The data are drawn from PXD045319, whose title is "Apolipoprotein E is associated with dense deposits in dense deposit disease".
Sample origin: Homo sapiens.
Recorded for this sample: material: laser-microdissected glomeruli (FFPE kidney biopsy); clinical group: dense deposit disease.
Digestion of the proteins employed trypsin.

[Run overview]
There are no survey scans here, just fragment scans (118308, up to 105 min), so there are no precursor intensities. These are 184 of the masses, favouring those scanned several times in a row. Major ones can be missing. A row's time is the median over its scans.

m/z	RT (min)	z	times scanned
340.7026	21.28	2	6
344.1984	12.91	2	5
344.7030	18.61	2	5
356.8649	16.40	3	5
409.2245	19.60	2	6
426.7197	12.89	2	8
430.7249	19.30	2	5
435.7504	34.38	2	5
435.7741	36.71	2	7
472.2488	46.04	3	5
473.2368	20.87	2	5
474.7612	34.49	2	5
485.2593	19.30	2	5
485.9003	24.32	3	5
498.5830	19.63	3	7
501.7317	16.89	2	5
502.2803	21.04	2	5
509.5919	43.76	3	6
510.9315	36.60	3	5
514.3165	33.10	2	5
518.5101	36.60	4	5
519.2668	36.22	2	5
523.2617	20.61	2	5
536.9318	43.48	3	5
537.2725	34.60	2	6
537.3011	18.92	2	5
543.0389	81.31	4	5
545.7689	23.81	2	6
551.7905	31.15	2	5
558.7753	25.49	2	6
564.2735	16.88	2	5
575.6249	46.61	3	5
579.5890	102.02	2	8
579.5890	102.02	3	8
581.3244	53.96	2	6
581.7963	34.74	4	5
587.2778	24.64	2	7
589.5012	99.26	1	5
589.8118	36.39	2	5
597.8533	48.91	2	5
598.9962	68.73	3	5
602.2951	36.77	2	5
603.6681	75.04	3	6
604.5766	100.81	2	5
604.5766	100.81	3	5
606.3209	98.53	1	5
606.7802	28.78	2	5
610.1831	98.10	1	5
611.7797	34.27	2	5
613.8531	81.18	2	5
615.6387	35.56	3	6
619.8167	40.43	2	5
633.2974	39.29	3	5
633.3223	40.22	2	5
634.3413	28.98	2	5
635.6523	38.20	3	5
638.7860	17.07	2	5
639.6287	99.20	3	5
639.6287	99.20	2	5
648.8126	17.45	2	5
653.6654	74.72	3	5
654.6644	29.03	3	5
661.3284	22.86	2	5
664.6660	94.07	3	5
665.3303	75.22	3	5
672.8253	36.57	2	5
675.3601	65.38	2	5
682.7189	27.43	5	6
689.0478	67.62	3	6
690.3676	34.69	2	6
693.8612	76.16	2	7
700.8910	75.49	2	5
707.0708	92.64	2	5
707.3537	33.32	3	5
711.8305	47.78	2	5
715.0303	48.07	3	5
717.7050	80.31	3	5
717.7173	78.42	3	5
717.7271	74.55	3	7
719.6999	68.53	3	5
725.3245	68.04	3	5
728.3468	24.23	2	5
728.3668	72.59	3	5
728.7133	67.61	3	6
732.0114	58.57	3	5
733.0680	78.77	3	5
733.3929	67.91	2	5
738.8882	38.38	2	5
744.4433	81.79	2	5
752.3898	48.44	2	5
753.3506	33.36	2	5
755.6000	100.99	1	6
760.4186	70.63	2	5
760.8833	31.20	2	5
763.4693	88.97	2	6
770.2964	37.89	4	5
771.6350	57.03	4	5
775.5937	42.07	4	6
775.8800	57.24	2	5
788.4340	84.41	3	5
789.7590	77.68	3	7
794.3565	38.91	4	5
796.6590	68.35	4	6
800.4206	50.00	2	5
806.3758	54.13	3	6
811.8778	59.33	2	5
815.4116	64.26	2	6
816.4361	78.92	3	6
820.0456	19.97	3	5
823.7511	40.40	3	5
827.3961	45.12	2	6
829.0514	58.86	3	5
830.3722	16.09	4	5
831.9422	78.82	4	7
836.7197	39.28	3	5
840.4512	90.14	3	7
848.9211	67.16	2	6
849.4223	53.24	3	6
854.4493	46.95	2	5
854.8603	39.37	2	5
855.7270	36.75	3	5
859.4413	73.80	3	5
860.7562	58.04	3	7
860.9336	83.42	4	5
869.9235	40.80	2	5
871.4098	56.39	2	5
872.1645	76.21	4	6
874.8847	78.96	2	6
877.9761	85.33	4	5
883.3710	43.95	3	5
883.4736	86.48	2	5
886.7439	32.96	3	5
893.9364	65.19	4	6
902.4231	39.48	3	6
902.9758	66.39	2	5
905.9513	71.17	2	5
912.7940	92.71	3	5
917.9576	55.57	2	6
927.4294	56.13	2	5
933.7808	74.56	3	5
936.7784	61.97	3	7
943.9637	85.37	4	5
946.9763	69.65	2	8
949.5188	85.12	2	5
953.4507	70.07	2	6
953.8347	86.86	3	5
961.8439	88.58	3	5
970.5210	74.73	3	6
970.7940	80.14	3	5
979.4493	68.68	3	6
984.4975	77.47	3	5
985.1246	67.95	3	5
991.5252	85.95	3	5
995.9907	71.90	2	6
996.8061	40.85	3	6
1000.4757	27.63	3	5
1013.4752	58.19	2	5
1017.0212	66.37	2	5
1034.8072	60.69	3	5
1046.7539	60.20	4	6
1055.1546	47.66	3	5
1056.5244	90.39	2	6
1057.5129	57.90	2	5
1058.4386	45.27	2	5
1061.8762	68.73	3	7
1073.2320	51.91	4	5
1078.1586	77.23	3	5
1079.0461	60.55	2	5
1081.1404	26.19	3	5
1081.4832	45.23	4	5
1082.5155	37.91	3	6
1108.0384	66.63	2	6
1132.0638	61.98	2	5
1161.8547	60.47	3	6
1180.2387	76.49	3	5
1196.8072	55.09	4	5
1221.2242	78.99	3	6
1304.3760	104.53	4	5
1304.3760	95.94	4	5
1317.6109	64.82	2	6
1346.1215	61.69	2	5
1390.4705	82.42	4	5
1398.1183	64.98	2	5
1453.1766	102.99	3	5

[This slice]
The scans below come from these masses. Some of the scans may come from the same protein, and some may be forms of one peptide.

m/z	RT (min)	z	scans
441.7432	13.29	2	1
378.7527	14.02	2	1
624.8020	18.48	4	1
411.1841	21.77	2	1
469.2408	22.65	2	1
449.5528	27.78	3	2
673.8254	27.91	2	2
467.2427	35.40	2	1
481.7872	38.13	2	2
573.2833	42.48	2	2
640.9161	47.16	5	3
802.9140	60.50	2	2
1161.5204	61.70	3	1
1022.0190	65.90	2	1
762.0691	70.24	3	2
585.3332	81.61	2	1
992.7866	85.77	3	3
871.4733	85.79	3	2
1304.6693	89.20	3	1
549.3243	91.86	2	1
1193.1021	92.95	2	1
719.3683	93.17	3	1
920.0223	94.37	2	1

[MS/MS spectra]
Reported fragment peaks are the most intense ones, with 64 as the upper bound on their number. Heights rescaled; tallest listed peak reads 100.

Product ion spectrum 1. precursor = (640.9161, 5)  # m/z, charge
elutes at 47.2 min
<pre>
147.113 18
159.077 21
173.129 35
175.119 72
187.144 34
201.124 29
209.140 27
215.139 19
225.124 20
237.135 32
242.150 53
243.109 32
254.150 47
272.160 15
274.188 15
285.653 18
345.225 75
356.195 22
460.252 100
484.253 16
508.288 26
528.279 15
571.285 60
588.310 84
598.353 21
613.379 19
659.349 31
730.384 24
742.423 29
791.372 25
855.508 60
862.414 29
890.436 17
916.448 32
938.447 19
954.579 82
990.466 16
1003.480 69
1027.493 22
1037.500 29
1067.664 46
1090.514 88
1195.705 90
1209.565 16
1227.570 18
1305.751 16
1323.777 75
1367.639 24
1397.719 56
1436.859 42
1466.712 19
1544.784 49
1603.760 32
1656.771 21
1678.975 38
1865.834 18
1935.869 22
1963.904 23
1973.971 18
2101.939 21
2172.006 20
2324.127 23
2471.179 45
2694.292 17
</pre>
Plausible peptides: {"ASLVHVGSRPYTEFPFGQHSSGEAAQDAVR": "very strong"}
Marked peaks: 175.12 y1; 274.19 y2; 345.23 y3; 460.25 y4; 588.31 y5; 659.35 y6; 730.38 y7; 916.45 y9; 1003.48 y10; 1090.51 y11; 1227.57 y12; 1656.77 y16; 159.08 b2; 272.16 b3; 508.29 b5; 1397.72 b13; 1544.78 b14; 1973.97 b18; 2471.18 b23; 571.29 y5-NH3; 285.65 y5-H2O++; 1209.57 y12-H2O; 254.15 b3-H2O; 2324.13 b22-H2O; 173.13 internal-SL-CO; 201.12 internal-SL; 209.14 internal-VH-CO; 237.14 internal-VH

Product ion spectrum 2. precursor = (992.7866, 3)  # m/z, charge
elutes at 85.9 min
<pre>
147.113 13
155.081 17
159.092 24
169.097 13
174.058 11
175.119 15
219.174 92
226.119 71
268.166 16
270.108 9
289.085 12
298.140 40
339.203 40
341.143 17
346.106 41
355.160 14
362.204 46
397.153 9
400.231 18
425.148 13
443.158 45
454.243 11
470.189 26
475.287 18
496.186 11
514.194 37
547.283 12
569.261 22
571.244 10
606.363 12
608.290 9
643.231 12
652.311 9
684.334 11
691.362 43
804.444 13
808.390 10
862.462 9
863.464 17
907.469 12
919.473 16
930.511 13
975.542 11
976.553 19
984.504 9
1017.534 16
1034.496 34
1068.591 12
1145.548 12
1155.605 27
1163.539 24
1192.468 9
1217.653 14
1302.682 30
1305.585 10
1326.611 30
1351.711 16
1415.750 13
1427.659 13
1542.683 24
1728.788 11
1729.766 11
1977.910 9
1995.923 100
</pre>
Plausible peptides: {"(ac)-MDGPAEPQIPGLWDTYEDDISEISQK": "very strong"}
Marked peaks: 147.11 y1; 362.20 y3; 475.29 y4; 691.36 y6; 804.44 y7; 919.47 y8; 1034.50 y9; 1163.54 y10; 1326.61 y11; 1427.66 y12; 1542.68 y13; 1995.92 y17; 174.06 b1; 289.09 b2; 346.11 b3; 443.16 b4; 514.19 b5; 643.23 b6; 1977.91 y17-H2O; 425.15 b4-H2O; 496.19 b5-H2O; 155.08 internal-GP; 169.10 internal-PA; 226.12 internal-PQ; 268.17 internal-IPG; 270.11 internal-DGP; 298.14 internal-PAE; 339.20 internal-PQI; 341.14 internal-DGPA; 355.16 internal-EPQ; 454.24 internal-PGLW; 606.36 internal-PQIPGL; 159.09 Imm-W

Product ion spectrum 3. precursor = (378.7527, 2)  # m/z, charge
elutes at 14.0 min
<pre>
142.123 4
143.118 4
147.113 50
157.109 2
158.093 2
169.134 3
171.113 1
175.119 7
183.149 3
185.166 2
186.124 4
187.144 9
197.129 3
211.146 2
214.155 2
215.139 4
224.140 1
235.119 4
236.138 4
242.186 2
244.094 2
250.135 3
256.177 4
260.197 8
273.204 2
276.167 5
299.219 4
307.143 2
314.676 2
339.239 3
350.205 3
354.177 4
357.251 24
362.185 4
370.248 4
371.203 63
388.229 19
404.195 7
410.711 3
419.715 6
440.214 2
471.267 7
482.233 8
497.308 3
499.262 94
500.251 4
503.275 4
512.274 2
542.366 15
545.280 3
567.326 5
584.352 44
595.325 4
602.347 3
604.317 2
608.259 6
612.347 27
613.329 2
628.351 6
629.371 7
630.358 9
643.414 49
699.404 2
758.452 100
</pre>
Plausible peptides: {"ITGKPIK": "very strong"}
Marked peaks: 147.11 y1; 260.20 y2; 357.25 y3; 542.37 y5; 643.41 y6; 215.14 b2; 497.31 b5; 242.19 y2-H2O; 339.24 y3-H2O; 197.13 b2-H2O; 187.14 a2

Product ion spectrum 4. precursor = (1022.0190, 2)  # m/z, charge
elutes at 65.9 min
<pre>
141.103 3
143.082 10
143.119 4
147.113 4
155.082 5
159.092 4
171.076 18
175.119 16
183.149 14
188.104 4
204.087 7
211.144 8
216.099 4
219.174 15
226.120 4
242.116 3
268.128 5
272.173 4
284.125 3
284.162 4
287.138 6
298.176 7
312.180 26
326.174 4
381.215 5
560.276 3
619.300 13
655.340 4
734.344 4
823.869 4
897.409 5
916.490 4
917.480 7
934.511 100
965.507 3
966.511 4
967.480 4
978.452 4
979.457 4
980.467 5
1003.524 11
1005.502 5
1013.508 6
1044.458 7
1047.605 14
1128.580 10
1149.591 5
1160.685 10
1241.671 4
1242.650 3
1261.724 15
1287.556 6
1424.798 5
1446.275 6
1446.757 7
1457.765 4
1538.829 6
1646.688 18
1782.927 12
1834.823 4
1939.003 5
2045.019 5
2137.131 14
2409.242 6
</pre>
Plausible peptides: {"ANTMSNYTLLPPSLLDHR": "very strong"}
Marked peaks: 175.12 y1; 312.18 y2; 934.51 y8; 1047.61 y9; 1160.69 y10; 1261.72 y11; 1424.80 y12; 1538.83 y13; 287.14 b3; 916.49 y8-H2O; 917.48 y8-NH3; 978.45 b9-H2O; 1013.51 precursor-NH3++; 183.15 internal-LP-CO; 188.10 internal-NT-CO; 211.14 internal-LP; 216.10 internal-NT; 298.18 internal-PSL; 979.46 b9-H2O 13C; 980.47 b9-H2O 13C2

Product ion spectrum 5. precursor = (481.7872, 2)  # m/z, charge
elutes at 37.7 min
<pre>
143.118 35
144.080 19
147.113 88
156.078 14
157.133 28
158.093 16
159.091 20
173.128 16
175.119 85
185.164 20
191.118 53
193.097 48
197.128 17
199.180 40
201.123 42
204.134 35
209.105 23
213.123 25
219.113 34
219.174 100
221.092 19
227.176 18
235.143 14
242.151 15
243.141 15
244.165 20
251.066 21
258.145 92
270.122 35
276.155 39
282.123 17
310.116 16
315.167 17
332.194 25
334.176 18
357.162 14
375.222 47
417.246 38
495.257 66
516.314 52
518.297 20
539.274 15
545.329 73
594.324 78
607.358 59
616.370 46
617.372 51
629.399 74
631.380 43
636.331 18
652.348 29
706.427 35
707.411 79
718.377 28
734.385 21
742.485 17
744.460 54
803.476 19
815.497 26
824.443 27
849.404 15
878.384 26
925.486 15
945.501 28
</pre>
Plausible peptides: {"FAILENKK": "very strong"}
Marked peaks: 147.11 y1; 518.30 y4; 631.38 y5; 744.46 y6; 815.50 y7; 219.11 b2; 332.19 b3; 191.12 a2

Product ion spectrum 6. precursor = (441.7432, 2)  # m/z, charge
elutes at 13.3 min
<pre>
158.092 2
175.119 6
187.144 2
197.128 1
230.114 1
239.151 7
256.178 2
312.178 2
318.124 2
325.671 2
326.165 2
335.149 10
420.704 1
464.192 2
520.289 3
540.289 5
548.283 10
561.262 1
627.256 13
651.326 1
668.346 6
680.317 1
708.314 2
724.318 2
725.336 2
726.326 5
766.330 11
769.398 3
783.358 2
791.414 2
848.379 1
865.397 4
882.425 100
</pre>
Plausible peptides: {"LTQVEHR": "strong"}
Marked peaks: 175.12 y1; 312.18 y2; 540.29 y4; 668.35 y5; 769.40 y6; 158.09 y1-NH3; 651.33 y5-NH3; 325.67 y5-H2O++; 197.13 b2-H2O; 187.14 a2

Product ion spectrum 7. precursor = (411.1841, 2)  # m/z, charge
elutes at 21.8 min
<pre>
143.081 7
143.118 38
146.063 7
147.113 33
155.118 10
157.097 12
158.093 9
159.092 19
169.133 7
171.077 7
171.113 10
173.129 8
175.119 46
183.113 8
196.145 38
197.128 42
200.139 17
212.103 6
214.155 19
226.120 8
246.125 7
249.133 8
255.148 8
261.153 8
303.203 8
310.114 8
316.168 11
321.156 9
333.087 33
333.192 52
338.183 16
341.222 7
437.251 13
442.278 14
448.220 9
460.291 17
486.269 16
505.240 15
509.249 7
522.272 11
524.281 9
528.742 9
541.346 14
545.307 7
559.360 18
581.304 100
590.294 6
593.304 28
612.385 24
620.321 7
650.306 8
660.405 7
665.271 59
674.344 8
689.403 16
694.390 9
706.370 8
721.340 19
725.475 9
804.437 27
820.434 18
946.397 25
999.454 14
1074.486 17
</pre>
Plausible peptides: {"GVC(cam)GDWK": "very strong"}
Marked peaks: 147.11 y1; 333.19 y2; 448.22 y3; 505.24 y4; 665.27 y5; 157.10 b2; 316.17 y2-NH3; 159.09 Imm-W
Probable second peptide in the scan: QIGSVYR, 2+, precursor 411.73. Ions: 175.12 y1; 338.18 y2; 437.25 y3; 524.28 y4; 581.30 y5; 694.39 y6

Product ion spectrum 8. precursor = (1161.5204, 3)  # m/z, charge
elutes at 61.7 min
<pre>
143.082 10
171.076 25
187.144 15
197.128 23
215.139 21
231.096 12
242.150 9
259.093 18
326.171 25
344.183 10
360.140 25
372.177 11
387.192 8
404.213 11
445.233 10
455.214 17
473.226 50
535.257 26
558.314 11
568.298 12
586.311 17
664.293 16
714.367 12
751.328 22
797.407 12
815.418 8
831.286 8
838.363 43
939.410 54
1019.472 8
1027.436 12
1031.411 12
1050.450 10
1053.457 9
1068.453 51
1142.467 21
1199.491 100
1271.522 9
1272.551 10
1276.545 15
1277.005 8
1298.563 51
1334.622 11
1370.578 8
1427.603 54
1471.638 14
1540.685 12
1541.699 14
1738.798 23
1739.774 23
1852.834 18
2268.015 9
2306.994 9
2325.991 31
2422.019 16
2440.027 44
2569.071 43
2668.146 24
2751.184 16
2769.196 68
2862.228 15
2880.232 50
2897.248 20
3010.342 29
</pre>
Plausible peptides: {"LTEELQTVENGYHDN(deam)PTLEVMETSSEMQEK": "weak", "LTEELQTVEN(deam)GYHDNPTLEVMETSSEMQEK": "weak"}
Marked peaks under the best match: 404.21 y3; 535.26 y4; 664.29 y5; 751.33 y6; 838.36 y7; 939.41 y8; 1068.45 y9; 1199.49 y10; 1298.56 y11; 1427.60 y12; 1540.69 y13; 1738.80 y15; 1053.46 y18++; 2325.99 y20; 2440.03 y21; 2569.07 y22; 2668.15 y23; 2769.20 y24; 2897.25 y25; 3010.34 y26; 215.14 b2; 344.18 b3; 473.23 b4; 586.31 b5; 714.37 b6; 815.42 b7; 387.19 y3-NH3; 1050.45 y9-H2O; 2422.02 y21-H2O; 2751.18 y24-H2O; 2880.23 y25-NH3; 197.13 b2-H2O; 326.17 b3-H2O; 455.21 b4-H2O; 568.30 b5-H2O; 797.41 b7-H2O; 1019.47 b18-H2O++; 187.14 a2; 445.23 a4; 558.31 a5; 231.10 internal-TE; 242.15 internal-LQ; 259.09 internal-EE; 360.14 internal-TEE; 372.18 internal-EEL; 1541.70 y13 13C

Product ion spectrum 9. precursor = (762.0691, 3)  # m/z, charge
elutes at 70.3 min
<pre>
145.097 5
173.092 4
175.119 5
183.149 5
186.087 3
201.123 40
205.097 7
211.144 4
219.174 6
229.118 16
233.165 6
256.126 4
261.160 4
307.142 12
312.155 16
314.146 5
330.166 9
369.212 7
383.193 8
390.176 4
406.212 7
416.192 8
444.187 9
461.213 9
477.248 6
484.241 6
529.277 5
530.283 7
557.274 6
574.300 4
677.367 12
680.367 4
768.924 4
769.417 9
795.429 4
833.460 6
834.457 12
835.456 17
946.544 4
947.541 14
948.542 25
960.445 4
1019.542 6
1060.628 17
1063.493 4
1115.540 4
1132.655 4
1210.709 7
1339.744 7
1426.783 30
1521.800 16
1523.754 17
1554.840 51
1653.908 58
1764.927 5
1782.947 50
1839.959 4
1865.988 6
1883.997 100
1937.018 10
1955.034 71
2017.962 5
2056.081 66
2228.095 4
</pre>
Plausible peptides: {"DLTATEVQSETALLTWRPPR": "very strong"}
Marked peaks: 175.12 y1; 1210.71 y10; 1339.74 y11; 1426.78 y12; 1554.84 y13; 1653.91 y14; 1782.95 y15; 1884.00 y16; 1955.03 y17; 2056.08 y18; 229.12 b2; 330.17 b3; 795.43 y6-NH3; 768.92 y13-H2O++; 1764.93 y15-H2O; 1865.99 y16-H2O; 1937.02 y17-H2O; 1019.54 y18-H2O++; 312.16 b3-H2O; 383.19 b4-H2O; 484.24 b5-H2O; 201.12 a2; 145.10 internal-TA-CO; 173.09 internal-TA

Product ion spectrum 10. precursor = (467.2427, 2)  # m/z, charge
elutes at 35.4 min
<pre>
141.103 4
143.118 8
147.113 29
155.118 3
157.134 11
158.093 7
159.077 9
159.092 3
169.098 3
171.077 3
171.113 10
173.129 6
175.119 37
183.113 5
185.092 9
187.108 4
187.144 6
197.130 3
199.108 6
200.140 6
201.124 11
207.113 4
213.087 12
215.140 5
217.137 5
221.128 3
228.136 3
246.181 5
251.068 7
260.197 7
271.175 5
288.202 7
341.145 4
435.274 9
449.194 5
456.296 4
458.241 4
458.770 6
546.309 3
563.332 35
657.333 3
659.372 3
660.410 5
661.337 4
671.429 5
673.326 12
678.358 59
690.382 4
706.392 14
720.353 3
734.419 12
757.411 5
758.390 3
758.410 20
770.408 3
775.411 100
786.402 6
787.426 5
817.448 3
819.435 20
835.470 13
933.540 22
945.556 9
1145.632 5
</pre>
Plausible peptides: {"GTPDQFLR": "very strong"}
Marked peaks: 175.12 y1; 288.20 y2; 435.27 y3; 563.33 y4; 678.36 y5; 775.41 y6; 159.08 b2; 158.09 y1-NH3; 271.18 y2-NH3; 546.31 y4-NH3; 661.34 y5-NH3; 758.39 y6-NH3; 228.14 a3; 458.24 precursor-H2O++; 171.11 internal-TP-CO; 185.09 internal-PD-CO; 199.11 internal-TP; 213.09 internal-PD; 341.15 internal-PDQ

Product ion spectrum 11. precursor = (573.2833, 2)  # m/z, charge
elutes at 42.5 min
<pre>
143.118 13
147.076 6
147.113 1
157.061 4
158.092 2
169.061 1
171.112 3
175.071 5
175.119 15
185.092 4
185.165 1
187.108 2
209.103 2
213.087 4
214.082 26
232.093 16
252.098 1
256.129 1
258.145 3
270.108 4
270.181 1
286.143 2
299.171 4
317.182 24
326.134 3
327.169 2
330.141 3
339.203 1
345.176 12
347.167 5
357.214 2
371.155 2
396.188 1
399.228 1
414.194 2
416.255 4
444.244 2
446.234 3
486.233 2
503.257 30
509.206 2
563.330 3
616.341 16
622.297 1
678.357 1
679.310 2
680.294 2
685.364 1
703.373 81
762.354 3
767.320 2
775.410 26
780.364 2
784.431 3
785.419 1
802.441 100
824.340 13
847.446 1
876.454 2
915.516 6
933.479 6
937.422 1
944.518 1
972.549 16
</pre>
Compared with scan 10, this peptide measures about 212.08 Da heavier. Shared peaks include that scan's y1, y4, y5 and y6. Moved by the same mass: that scan's b2 to 371.16 (b4 here).
Plausible peptides: {"DPGTPDQFLR": "strong"}
Marked peaks: 175.12 y1; 563.33 y4; 678.36 y5; 775.41 y6; 876.45 y7; 933.48 y8; 213.09 b2; 270.11 b3; 371.16 b4; 158.09 y1-NH3; 252.10 b3-H2O; 185.09 a2
Probable second peptide in the scan: SSGIVSLGVGDR, 2+, precursor 573.81. Ions: 175.07 b2; 232.09 b3; 345.18 b4; 347.17 y3; 444.24 b5; 446.23 y4; 503.26 y5; 616.34 y6; 703.37 y7; 802.44 y8; 972.55 y10

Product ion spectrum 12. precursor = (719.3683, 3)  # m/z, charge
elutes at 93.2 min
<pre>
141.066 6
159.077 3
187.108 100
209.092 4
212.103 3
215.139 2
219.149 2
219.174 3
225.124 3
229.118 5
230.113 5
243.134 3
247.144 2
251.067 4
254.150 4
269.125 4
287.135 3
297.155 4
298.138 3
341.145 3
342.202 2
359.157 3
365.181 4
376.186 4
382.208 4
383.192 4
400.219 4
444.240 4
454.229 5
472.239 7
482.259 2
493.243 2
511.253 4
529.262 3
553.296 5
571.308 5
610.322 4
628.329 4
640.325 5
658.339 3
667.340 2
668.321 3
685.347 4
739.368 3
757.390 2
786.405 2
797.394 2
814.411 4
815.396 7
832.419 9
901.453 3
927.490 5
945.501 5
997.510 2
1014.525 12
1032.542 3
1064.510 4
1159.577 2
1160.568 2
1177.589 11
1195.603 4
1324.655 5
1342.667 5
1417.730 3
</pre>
Plausible peptides: {"AGTELVNFLSYFVELGTQPA": "very strong"}
Marked peaks: 187.11 y2; 230.11 b3; 359.16 b4; 472.24 b5; 571.31 b6; 685.35 b7; 832.42 b8; 945.50 b9; 1032.54 b10; 1195.60 b11; 1342.67 b12; 297.16 y3-H2O; 298.14 y3-NH3; 212.10 b3-H2O; 341.15 b4-H2O; 454.23 b5-H2O; 553.30 b6-H2O; 667.34 b7-H2O; 668.32 b7-NH3; 814.41 b8-H2O; 815.40 b8-NH3; 927.49 b9-H2O; 1014.53 b10-H2O; 1177.59 b11-H2O; 141.07 internal-GT-H2O; 159.08 internal-GT; 215.14 internal-EL-CO; 219.15 internal-FV-CO; 225.12 internal-EL-H2O; 229.12 internal-VE; 243.13 internal-EL; 247.14 internal-FV; 269.13 internal-GTQ-H2O; 287.14 internal-GTQ; 342.20 internal-ELV; 376.19 internal-FVE; 400.22 internal-LGTQ; 511.25 internal-FLSY

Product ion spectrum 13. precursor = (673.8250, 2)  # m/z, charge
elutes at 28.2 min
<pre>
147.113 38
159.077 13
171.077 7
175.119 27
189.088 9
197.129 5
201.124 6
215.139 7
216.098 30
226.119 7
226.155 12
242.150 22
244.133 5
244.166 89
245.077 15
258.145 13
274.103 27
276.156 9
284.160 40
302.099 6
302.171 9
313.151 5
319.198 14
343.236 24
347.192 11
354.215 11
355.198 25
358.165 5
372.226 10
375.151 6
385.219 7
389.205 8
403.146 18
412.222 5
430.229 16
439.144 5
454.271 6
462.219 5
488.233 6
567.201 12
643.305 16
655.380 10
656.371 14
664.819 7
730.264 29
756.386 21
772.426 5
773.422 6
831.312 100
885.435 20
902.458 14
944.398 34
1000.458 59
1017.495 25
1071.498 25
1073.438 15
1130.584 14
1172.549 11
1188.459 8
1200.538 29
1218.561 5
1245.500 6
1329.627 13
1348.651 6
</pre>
Plausible peptides: {"RLDEELEDAEK": "very strong"}
Marked peaks: 147.11 y1; 276.16 y2; 347.19 y3; 462.22 y4; 385.22 b3; 643.31 b5; 756.39 b6; 885.44 b7; 1000.46 b8; 1071.50 b9; 1200.54 b10; 258.15 y2-H2O; 313.15 b5-H2O++; 1172.55 a10; 664.82 precursor-H2O++

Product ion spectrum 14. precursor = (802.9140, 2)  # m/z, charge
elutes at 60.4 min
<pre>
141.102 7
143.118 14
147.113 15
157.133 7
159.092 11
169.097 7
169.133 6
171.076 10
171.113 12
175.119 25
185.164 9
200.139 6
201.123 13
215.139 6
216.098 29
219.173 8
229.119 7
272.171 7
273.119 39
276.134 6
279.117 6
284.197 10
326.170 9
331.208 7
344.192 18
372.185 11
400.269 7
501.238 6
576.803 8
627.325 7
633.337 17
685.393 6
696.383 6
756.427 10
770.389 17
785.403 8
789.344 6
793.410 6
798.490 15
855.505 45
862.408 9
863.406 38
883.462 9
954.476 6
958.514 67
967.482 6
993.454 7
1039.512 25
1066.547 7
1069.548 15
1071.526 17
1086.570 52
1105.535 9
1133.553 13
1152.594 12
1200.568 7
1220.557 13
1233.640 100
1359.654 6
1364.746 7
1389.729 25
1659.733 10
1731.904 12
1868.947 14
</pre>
Plausible peptides: {"SQGVFQCGPASVIGVR": "very strong"}
Marked peaks: 175.12 y1; 331.21 y3; 798.49 y8; 855.51 y9; 958.51 y10; 1086.57 y11; 1233.64 y12; 1389.73 y14; 216.10 b2; 273.12 b3; 372.19 b4; 1069.55 y11-NH3; 344.19 a4; 141.10 internal-PA-CO; 143.12 internal-IG-CO; 169.10 internal-PA; 171.11 internal-IG; 276.13 internal-FQ

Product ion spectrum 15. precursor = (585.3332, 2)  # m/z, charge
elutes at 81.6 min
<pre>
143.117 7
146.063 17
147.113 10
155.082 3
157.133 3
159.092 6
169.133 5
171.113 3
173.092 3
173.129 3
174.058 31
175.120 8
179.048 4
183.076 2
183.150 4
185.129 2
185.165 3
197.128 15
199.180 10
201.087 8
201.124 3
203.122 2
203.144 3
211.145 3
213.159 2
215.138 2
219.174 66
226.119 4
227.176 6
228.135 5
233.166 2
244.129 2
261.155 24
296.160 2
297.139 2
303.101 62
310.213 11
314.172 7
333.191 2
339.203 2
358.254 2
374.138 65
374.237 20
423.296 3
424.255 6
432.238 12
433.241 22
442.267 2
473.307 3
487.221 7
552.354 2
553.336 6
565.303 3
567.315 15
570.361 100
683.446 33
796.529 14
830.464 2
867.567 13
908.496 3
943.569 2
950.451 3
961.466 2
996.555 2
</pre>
Plausible peptides: {"(ac)-MEALIPVINK": "very strong"}
Marked peaks: 147.11 y1; 261.16 y2; 374.24 y3; 473.31 y4; 570.36 y5; 683.45 y6; 796.53 y7; 867.57 y8; 174.06 b1; 303.10 b2; 374.14 b3; 487.22 b4; 244.13 y2-NH3; 553.34 y5-NH3; 146.06 a1; 157.13 internal-AL-CO; 169.13 internal-PV-CO; 173.09 internal-EA-CO; 183.08 internal-EA-H2O; 183.15 internal-IP-CO; 185.13 internal-AL; 185.17 internal-VI-CO; 197.13 internal-PV; 199.18 internal-LI-CO; 201.09 internal-EA; 211.15 internal-IP; 213.16 internal-VI; 227.18 internal-LI; 228.14 internal-IN; 296.16 internal-EAL-H2O; 310.21 internal-IPV; 314.17 internal-EAL; 423.30 internal-LIPV; 424.26 internal-PVIN

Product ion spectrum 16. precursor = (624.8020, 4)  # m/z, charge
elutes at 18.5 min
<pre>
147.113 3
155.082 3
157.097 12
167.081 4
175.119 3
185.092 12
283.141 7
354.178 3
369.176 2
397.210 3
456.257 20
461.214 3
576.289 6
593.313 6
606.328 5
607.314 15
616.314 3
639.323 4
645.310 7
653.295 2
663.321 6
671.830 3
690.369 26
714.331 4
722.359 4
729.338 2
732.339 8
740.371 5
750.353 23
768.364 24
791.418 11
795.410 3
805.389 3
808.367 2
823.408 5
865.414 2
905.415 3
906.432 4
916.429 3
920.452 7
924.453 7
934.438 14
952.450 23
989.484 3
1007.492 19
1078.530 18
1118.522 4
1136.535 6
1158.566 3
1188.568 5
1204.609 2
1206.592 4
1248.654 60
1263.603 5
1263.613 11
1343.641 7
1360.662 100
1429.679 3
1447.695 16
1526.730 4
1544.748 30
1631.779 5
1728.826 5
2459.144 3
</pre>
Plausible peptides: {"EPRPNSSPSPSPGQASETPHPRPS": "very strong"}
Marked peaks: 456.26 y4; 593.31 y5; 690.37 y6; 791.42 y7; 920.45 y8; 1007.49 y9; 1078.53 y10; 1206.59 y11; 1263.60 y12; 1360.66 y13; 1447.70 y14; 1544.75 y15; 1631.78 y16; 1728.83 y17; 768.36 b7; 865.41 b8; 952.45 b9; 1136.54 b11; 185.09 y2-H2O; 989.48 y9-H2O; 1188.57 y11-H2O; 1343.64 y13-NH3; 671.83 y13-H2O++; 1429.68 y14-H2O; 1526.73 y15-H2O; 576.29 b5-H2O; 663.32 b6-H2O; 750.35 b7-H2O; 934.44 b9-H2O; 1118.52 b11-H2O; 740.37 a7; 924.45 a9; 155.08 internal-PG; 283.14 internal-PGQ; 354.18 internal-PGQA; 369.18 internal-SPSP; 639.32 internal-PRPNSS

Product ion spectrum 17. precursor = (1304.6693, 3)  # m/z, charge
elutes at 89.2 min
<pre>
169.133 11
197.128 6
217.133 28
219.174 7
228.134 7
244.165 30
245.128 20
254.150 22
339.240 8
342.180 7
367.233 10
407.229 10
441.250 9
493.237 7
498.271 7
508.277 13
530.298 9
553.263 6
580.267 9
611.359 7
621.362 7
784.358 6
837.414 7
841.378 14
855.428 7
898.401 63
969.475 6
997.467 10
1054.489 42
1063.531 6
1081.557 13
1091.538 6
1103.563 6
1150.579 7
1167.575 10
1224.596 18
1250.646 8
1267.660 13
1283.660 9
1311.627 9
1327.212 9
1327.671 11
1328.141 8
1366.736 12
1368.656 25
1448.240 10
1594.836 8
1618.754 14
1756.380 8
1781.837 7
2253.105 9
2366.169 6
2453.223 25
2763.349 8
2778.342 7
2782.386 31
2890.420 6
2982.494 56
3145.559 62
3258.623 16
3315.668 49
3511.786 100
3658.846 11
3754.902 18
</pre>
Plausible peptides: {"GVPFPVGLYSLESISLAENTQDVRDDDIFIITYPK": "very strong"}
Marked peaks: 244.17 y2; 407.23 y3; 508.28 y4; 621.36 y5; 1594.84 y13; 1091.54 y18++; 2253.11 y19; 2366.17 y20; 2453.22 y21; 1283.66 y22++; 2782.39 y24; 1448.24 y25++; 2982.49 y26; 3145.56 y27; 3258.62 y28; 3315.67 y29; 3511.79 y31; 1756.38 y31++; 3658.85 y32; 254.15 b3; 498.27 b5; 169.13 internal-VP-CO; 197.13 internal-VP; 217.13 internal-PF-CO; 245.13 internal-PF; 342.18 internal-PFP; 367.23 internal-PVGL; 441.25 internal-VPFP; 530.30 internal-PVGLY; 611.36 internal-PFPVGL

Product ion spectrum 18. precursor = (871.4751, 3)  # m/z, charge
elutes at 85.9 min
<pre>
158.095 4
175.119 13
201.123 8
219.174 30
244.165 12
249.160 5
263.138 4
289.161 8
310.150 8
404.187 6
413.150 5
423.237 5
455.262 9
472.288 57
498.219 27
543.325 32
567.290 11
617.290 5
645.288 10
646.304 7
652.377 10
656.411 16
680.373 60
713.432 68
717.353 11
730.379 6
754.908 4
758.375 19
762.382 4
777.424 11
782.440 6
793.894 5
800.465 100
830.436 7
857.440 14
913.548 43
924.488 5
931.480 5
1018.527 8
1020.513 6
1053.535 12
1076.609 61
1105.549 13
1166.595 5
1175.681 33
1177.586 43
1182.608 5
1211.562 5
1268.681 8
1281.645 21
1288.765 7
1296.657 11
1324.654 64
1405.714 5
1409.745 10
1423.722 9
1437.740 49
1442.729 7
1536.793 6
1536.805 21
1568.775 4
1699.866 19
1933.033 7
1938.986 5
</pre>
Plausible peptides: {"TAHISGLPPSTDFIVYLSGLAPSIR": "very strong"}
Marked peaks: 175.12 y1; 472.29 y4; 543.33 y5; 656.41 y6; 713.43 y7; 800.47 y8; 913.55 y9; 1076.61 y10; 1175.68 y11; 1288.77 y12; 1933.03 y18; 310.15 b3; 423.24 b4; 567.29 b6; 680.37 b7; 777.42 b8; 1177.59 b12; 1324.65 b13; 1437.74 b14; 1536.81 b15; 1699.87 b16; 455.26 y4-NH3; 1938.99 b19-H2O; 652.38 a7; 1296.66 a13; 1409.75 a14; 201.12 internal-IS; 263.14 internal-VY; 498.22 internal-PPSTD; 645.29 internal-PPSTDF

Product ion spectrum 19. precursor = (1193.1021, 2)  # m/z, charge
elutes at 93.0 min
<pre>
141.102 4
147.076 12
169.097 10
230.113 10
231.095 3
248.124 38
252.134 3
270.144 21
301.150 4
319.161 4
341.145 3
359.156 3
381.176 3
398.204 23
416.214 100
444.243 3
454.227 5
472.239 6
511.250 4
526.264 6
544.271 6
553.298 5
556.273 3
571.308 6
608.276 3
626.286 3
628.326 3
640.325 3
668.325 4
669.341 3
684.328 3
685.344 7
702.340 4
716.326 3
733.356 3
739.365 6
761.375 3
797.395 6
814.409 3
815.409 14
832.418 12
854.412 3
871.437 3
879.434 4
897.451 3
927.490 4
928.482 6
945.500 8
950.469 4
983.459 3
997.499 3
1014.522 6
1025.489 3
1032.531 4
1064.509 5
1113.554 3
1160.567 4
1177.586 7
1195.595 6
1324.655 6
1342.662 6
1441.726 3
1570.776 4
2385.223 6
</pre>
Relative to scan 12, the neutral mass is about 229.11 Da heavier. Shared peaks include that scan's b5, b6, b7, b8, b9, b10, b11 and b12. Moved by the same mass: that scan's y2 to 416.21 (y4 here).
Plausible peptides: {"AGTELVNFLSYFVELGTQPATQ": "very strong"}
Marked peaks: 147.08 y1; 248.12 y2; 319.16 y3; 416.21 y4; 544.27 y5; 702.34 y7; 230.11 b3; 359.16 b4; 472.24 b5; 571.31 b6; 685.34 b7; 832.42 b8; 945.50 b9; 1032.53 b10; 1195.60 b11; 1342.66 b12; 1441.73 b13; 1570.78 b14; 231.10 y2-NH3; 301.15 y3-H2O; 398.20 y4-H2O; 526.26 y5-H2O; 684.33 y7-H2O; 341.15 b4-H2O; 454.23 b5-H2O; 553.30 b6-H2O; 668.33 b7-NH3; 814.41 b8-H2O; 927.49 b9-H2O; 928.48 b9-NH3; 1014.52 b10-H2O; 1177.59 b11-H2O; 1324.66 b12-H2O; 444.24 a5; 141.10 internal-PA-CO; 169.10 internal-PA; 252.13 internal-PAT-H2O; 270.14 internal-PAT; 511.25 internal-FLSY

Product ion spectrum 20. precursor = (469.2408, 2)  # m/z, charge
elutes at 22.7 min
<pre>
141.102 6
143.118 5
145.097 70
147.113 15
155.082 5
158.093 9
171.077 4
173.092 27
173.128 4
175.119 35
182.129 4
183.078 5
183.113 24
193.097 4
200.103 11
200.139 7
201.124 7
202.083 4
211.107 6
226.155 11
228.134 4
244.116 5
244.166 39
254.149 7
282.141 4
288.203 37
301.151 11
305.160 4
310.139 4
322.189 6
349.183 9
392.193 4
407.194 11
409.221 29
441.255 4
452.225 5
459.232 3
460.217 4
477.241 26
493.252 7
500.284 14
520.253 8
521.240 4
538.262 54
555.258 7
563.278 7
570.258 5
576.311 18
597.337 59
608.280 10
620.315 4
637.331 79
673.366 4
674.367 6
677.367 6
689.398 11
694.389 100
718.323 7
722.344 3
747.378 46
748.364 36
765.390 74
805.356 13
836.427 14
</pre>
Plausible peptides: {"TAQVESFR": "very strong"}
Marked peaks: 175.12 y1; 322.19 y2; 409.22 y3; 538.26 y4; 637.33 y5; 765.39 y6; 836.43 y7; 173.09 b2; 301.15 b3; 158.09 y1-NH3; 305.16 y2-NH3; 392.19 y3-NH3; 520.25 y4-H2O; 521.24 y4-NH3; 747.38 y6-H2O; 748.36 y6-NH3; 155.08 b2-H2O; 145.10 a2; 200.10 internal-AQ; 200.14 internal-QV-CO; 228.13 internal-QV

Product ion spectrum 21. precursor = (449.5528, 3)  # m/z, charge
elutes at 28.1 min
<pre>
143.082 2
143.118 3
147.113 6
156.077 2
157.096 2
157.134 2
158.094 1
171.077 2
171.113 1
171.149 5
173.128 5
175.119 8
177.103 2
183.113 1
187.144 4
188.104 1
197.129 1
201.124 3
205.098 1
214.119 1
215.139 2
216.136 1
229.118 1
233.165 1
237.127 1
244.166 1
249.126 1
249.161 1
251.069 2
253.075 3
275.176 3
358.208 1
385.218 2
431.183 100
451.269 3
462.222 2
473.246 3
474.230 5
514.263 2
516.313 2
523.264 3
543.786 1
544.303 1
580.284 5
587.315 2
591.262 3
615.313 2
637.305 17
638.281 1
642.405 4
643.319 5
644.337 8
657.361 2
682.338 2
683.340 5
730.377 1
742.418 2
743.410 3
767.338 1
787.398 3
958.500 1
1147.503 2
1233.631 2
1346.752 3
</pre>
The same neutral mass as scan 13, in a different charge state and at about the same time. Shared peaks include scan 13's b3, y1 and y4.
Plausible peptides: {"RLDEELEDAEK": "strong"}
Marked peaks: 147.11 y1; 462.22 y4; 591.26 y5; 385.22 b3; 514.26 b4

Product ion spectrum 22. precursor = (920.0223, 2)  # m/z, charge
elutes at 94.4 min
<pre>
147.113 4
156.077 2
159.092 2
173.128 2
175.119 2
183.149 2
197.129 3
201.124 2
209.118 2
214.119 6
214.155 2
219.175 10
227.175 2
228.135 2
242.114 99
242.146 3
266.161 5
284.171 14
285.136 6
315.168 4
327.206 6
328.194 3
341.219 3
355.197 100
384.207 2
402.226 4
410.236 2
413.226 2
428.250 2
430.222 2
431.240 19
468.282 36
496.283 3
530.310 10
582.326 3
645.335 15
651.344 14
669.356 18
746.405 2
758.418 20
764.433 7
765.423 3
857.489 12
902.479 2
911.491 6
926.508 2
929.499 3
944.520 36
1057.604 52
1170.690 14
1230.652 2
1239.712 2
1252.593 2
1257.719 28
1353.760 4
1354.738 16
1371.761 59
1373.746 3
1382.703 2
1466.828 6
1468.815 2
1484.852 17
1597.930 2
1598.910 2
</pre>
Plausible peptides: {"(ac)-AQLLNSILSVIDVFHK": "very strong"}
Marked peaks: 147.11 y1; 284.17 y2; 431.24 y3; 530.31 y4; 645.34 y5; 758.42 y6; 857.49 y7; 944.52 y8; 1057.60 y9; 1170.69 y10; 1257.72 y11; 1371.76 y12; 1484.85 y13; 1597.93 y14; 242.11 b2; 355.20 b3; 468.28 b4; 582.33 b5; 669.36 b6; 266.16 y2-H2O; 413.23 y3-H2O; 926.51 y8-H2O; 1239.71 y11-H2O; 1353.76 y12-H2O; 1354.74 y12-NH3; 1466.83 y13-H2O; 651.34 b6-H2O; 764.43 b7-H2O; 214.12 a2; 327.21 a3; 173.13 internal-SI-CO; 201.12 internal-SI; 227.18 internal-LL; 228.14 internal-LN; 285.14 internal-FH; 315.17 internal-LNS; 341.22 internal-LLN; 428.25 internal-LLNS

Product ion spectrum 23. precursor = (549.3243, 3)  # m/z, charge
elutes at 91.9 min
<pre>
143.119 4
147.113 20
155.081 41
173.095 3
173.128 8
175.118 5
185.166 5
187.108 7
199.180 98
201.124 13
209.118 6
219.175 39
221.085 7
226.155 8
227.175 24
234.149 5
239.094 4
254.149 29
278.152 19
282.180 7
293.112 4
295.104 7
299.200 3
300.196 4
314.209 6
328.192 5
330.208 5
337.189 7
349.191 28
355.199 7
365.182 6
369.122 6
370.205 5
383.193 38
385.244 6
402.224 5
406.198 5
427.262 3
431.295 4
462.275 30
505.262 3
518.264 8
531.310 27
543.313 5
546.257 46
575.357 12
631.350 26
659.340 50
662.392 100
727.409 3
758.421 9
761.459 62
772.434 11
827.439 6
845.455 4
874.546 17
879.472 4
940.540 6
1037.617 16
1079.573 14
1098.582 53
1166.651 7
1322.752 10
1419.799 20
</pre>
Plausible peptides: {"LIPGVEYLVSIIAMK": "very strong"}
Marked peaks: 147.11 y1; 278.15 y2; 349.19 y3; 462.28 y4; 575.36 y5; 662.39 y6; 761.46 y7; 874.55 y8; 1037.62 y9; 1166.65 y10; 1322.75 y12; 1419.80 y13; 227.18 b2; 772.43 b7; 758.42 y14-NH3++; 199.18 a2; 543.31 precursor-H2O+++; 155.08 internal-PG; 173.13 internal-SI-CO; 187.11 internal-VS; 201.12 internal-SI; 254.15 internal-PGV; 293.11 internal-EY; 314.21 internal-SII; 383.19 internal-PGVE; 385.24 internal-SIIA; 406.20 internal-EYL; 546.26 internal-PGVEY; 659.34 internal-PGVEYL

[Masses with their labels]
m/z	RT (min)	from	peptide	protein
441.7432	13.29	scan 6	LTQVEHR	SERPINF1
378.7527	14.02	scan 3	ITGKPIK	SERPINF1
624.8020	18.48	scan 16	EPRPNSSPSPSPGQASETPHPRPS	SULT2B1
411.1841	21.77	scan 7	GVC(cam)GDWK	SULT2B1
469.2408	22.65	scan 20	TAQVESFR	TNC
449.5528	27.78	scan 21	RLDEELEDAEK	PSMD6
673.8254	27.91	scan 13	RLDEELEDAEK	PSMD6
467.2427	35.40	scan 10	GTPDQFLR	SULT2B1
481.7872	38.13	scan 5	FAILENKK	TNC
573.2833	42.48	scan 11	DPGTPDQFLR	SULT2B1
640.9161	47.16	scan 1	ASLVHVGSRPYTEFPFGQHSSGEAAQDAVR	VWA1
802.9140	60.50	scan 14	SQGVFQCGPASVIGVR	TGM3
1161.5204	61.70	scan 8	LTEELQTVENGYHDN(deam)PTLEVMETSSEMQEK (site uncertain)	PODXL
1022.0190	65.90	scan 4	ANTMSNYTLLPPSLLDHR	SULT2B1
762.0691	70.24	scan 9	DLTATEVQSETALLTWRPPR	TNC
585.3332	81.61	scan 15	(ac)-MEALIPVINK	DNM1L
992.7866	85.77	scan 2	(ac)-MDGPAEPQIPGLWDTYEDDISEISQK	SULT2B1
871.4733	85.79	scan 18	TAHISGLPPSTDFIVYLSGLAPSIR	TNC
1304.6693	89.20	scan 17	GVPFPVGLYSLESISLAENTQDVRDDDIFIITYPK	SULT2B1
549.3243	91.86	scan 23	LIPGVEYLVSIIAMK	TNC
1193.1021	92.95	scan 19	AGTELVNFLSYFVELGTQPATQ	APOA2
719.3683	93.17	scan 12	AGTELVNFLSYFVELGTQPA	APOA2
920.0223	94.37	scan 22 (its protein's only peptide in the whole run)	(ac)-AQLLNSILSVIDVFHK	RPTN (rests on one peptide)

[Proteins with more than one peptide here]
- Scans 2, 4, 7, 10, 11, 16 and 17: 7 peptides of Sulfotransferase 2B1 (SULT2B1, O00204). These scans cover residues 1-26, 36-70, 168-177, 251-268, 276-282 and 342-365 of its 365 residues.
- Scans 3 and 6: 2 peptides of Pigment epithelium-derived factor (SERPINF1, P36955). These scans cover residues 346-359 of its 418 residues.
- Scans 5, 9, 18, 20 and 23: 5 peptides of Tenascin (TNC, P24821). These scans cover residues 693-700, 1492-1516, 1734-1741, 1769-1783 and 1892-1911 of its 2201 residues.
- Scans 12 and 19: 2 peptides of Apolipoprotein A-II (APOA2, P02652). These scans cover residues 79-100 of its 100 residues.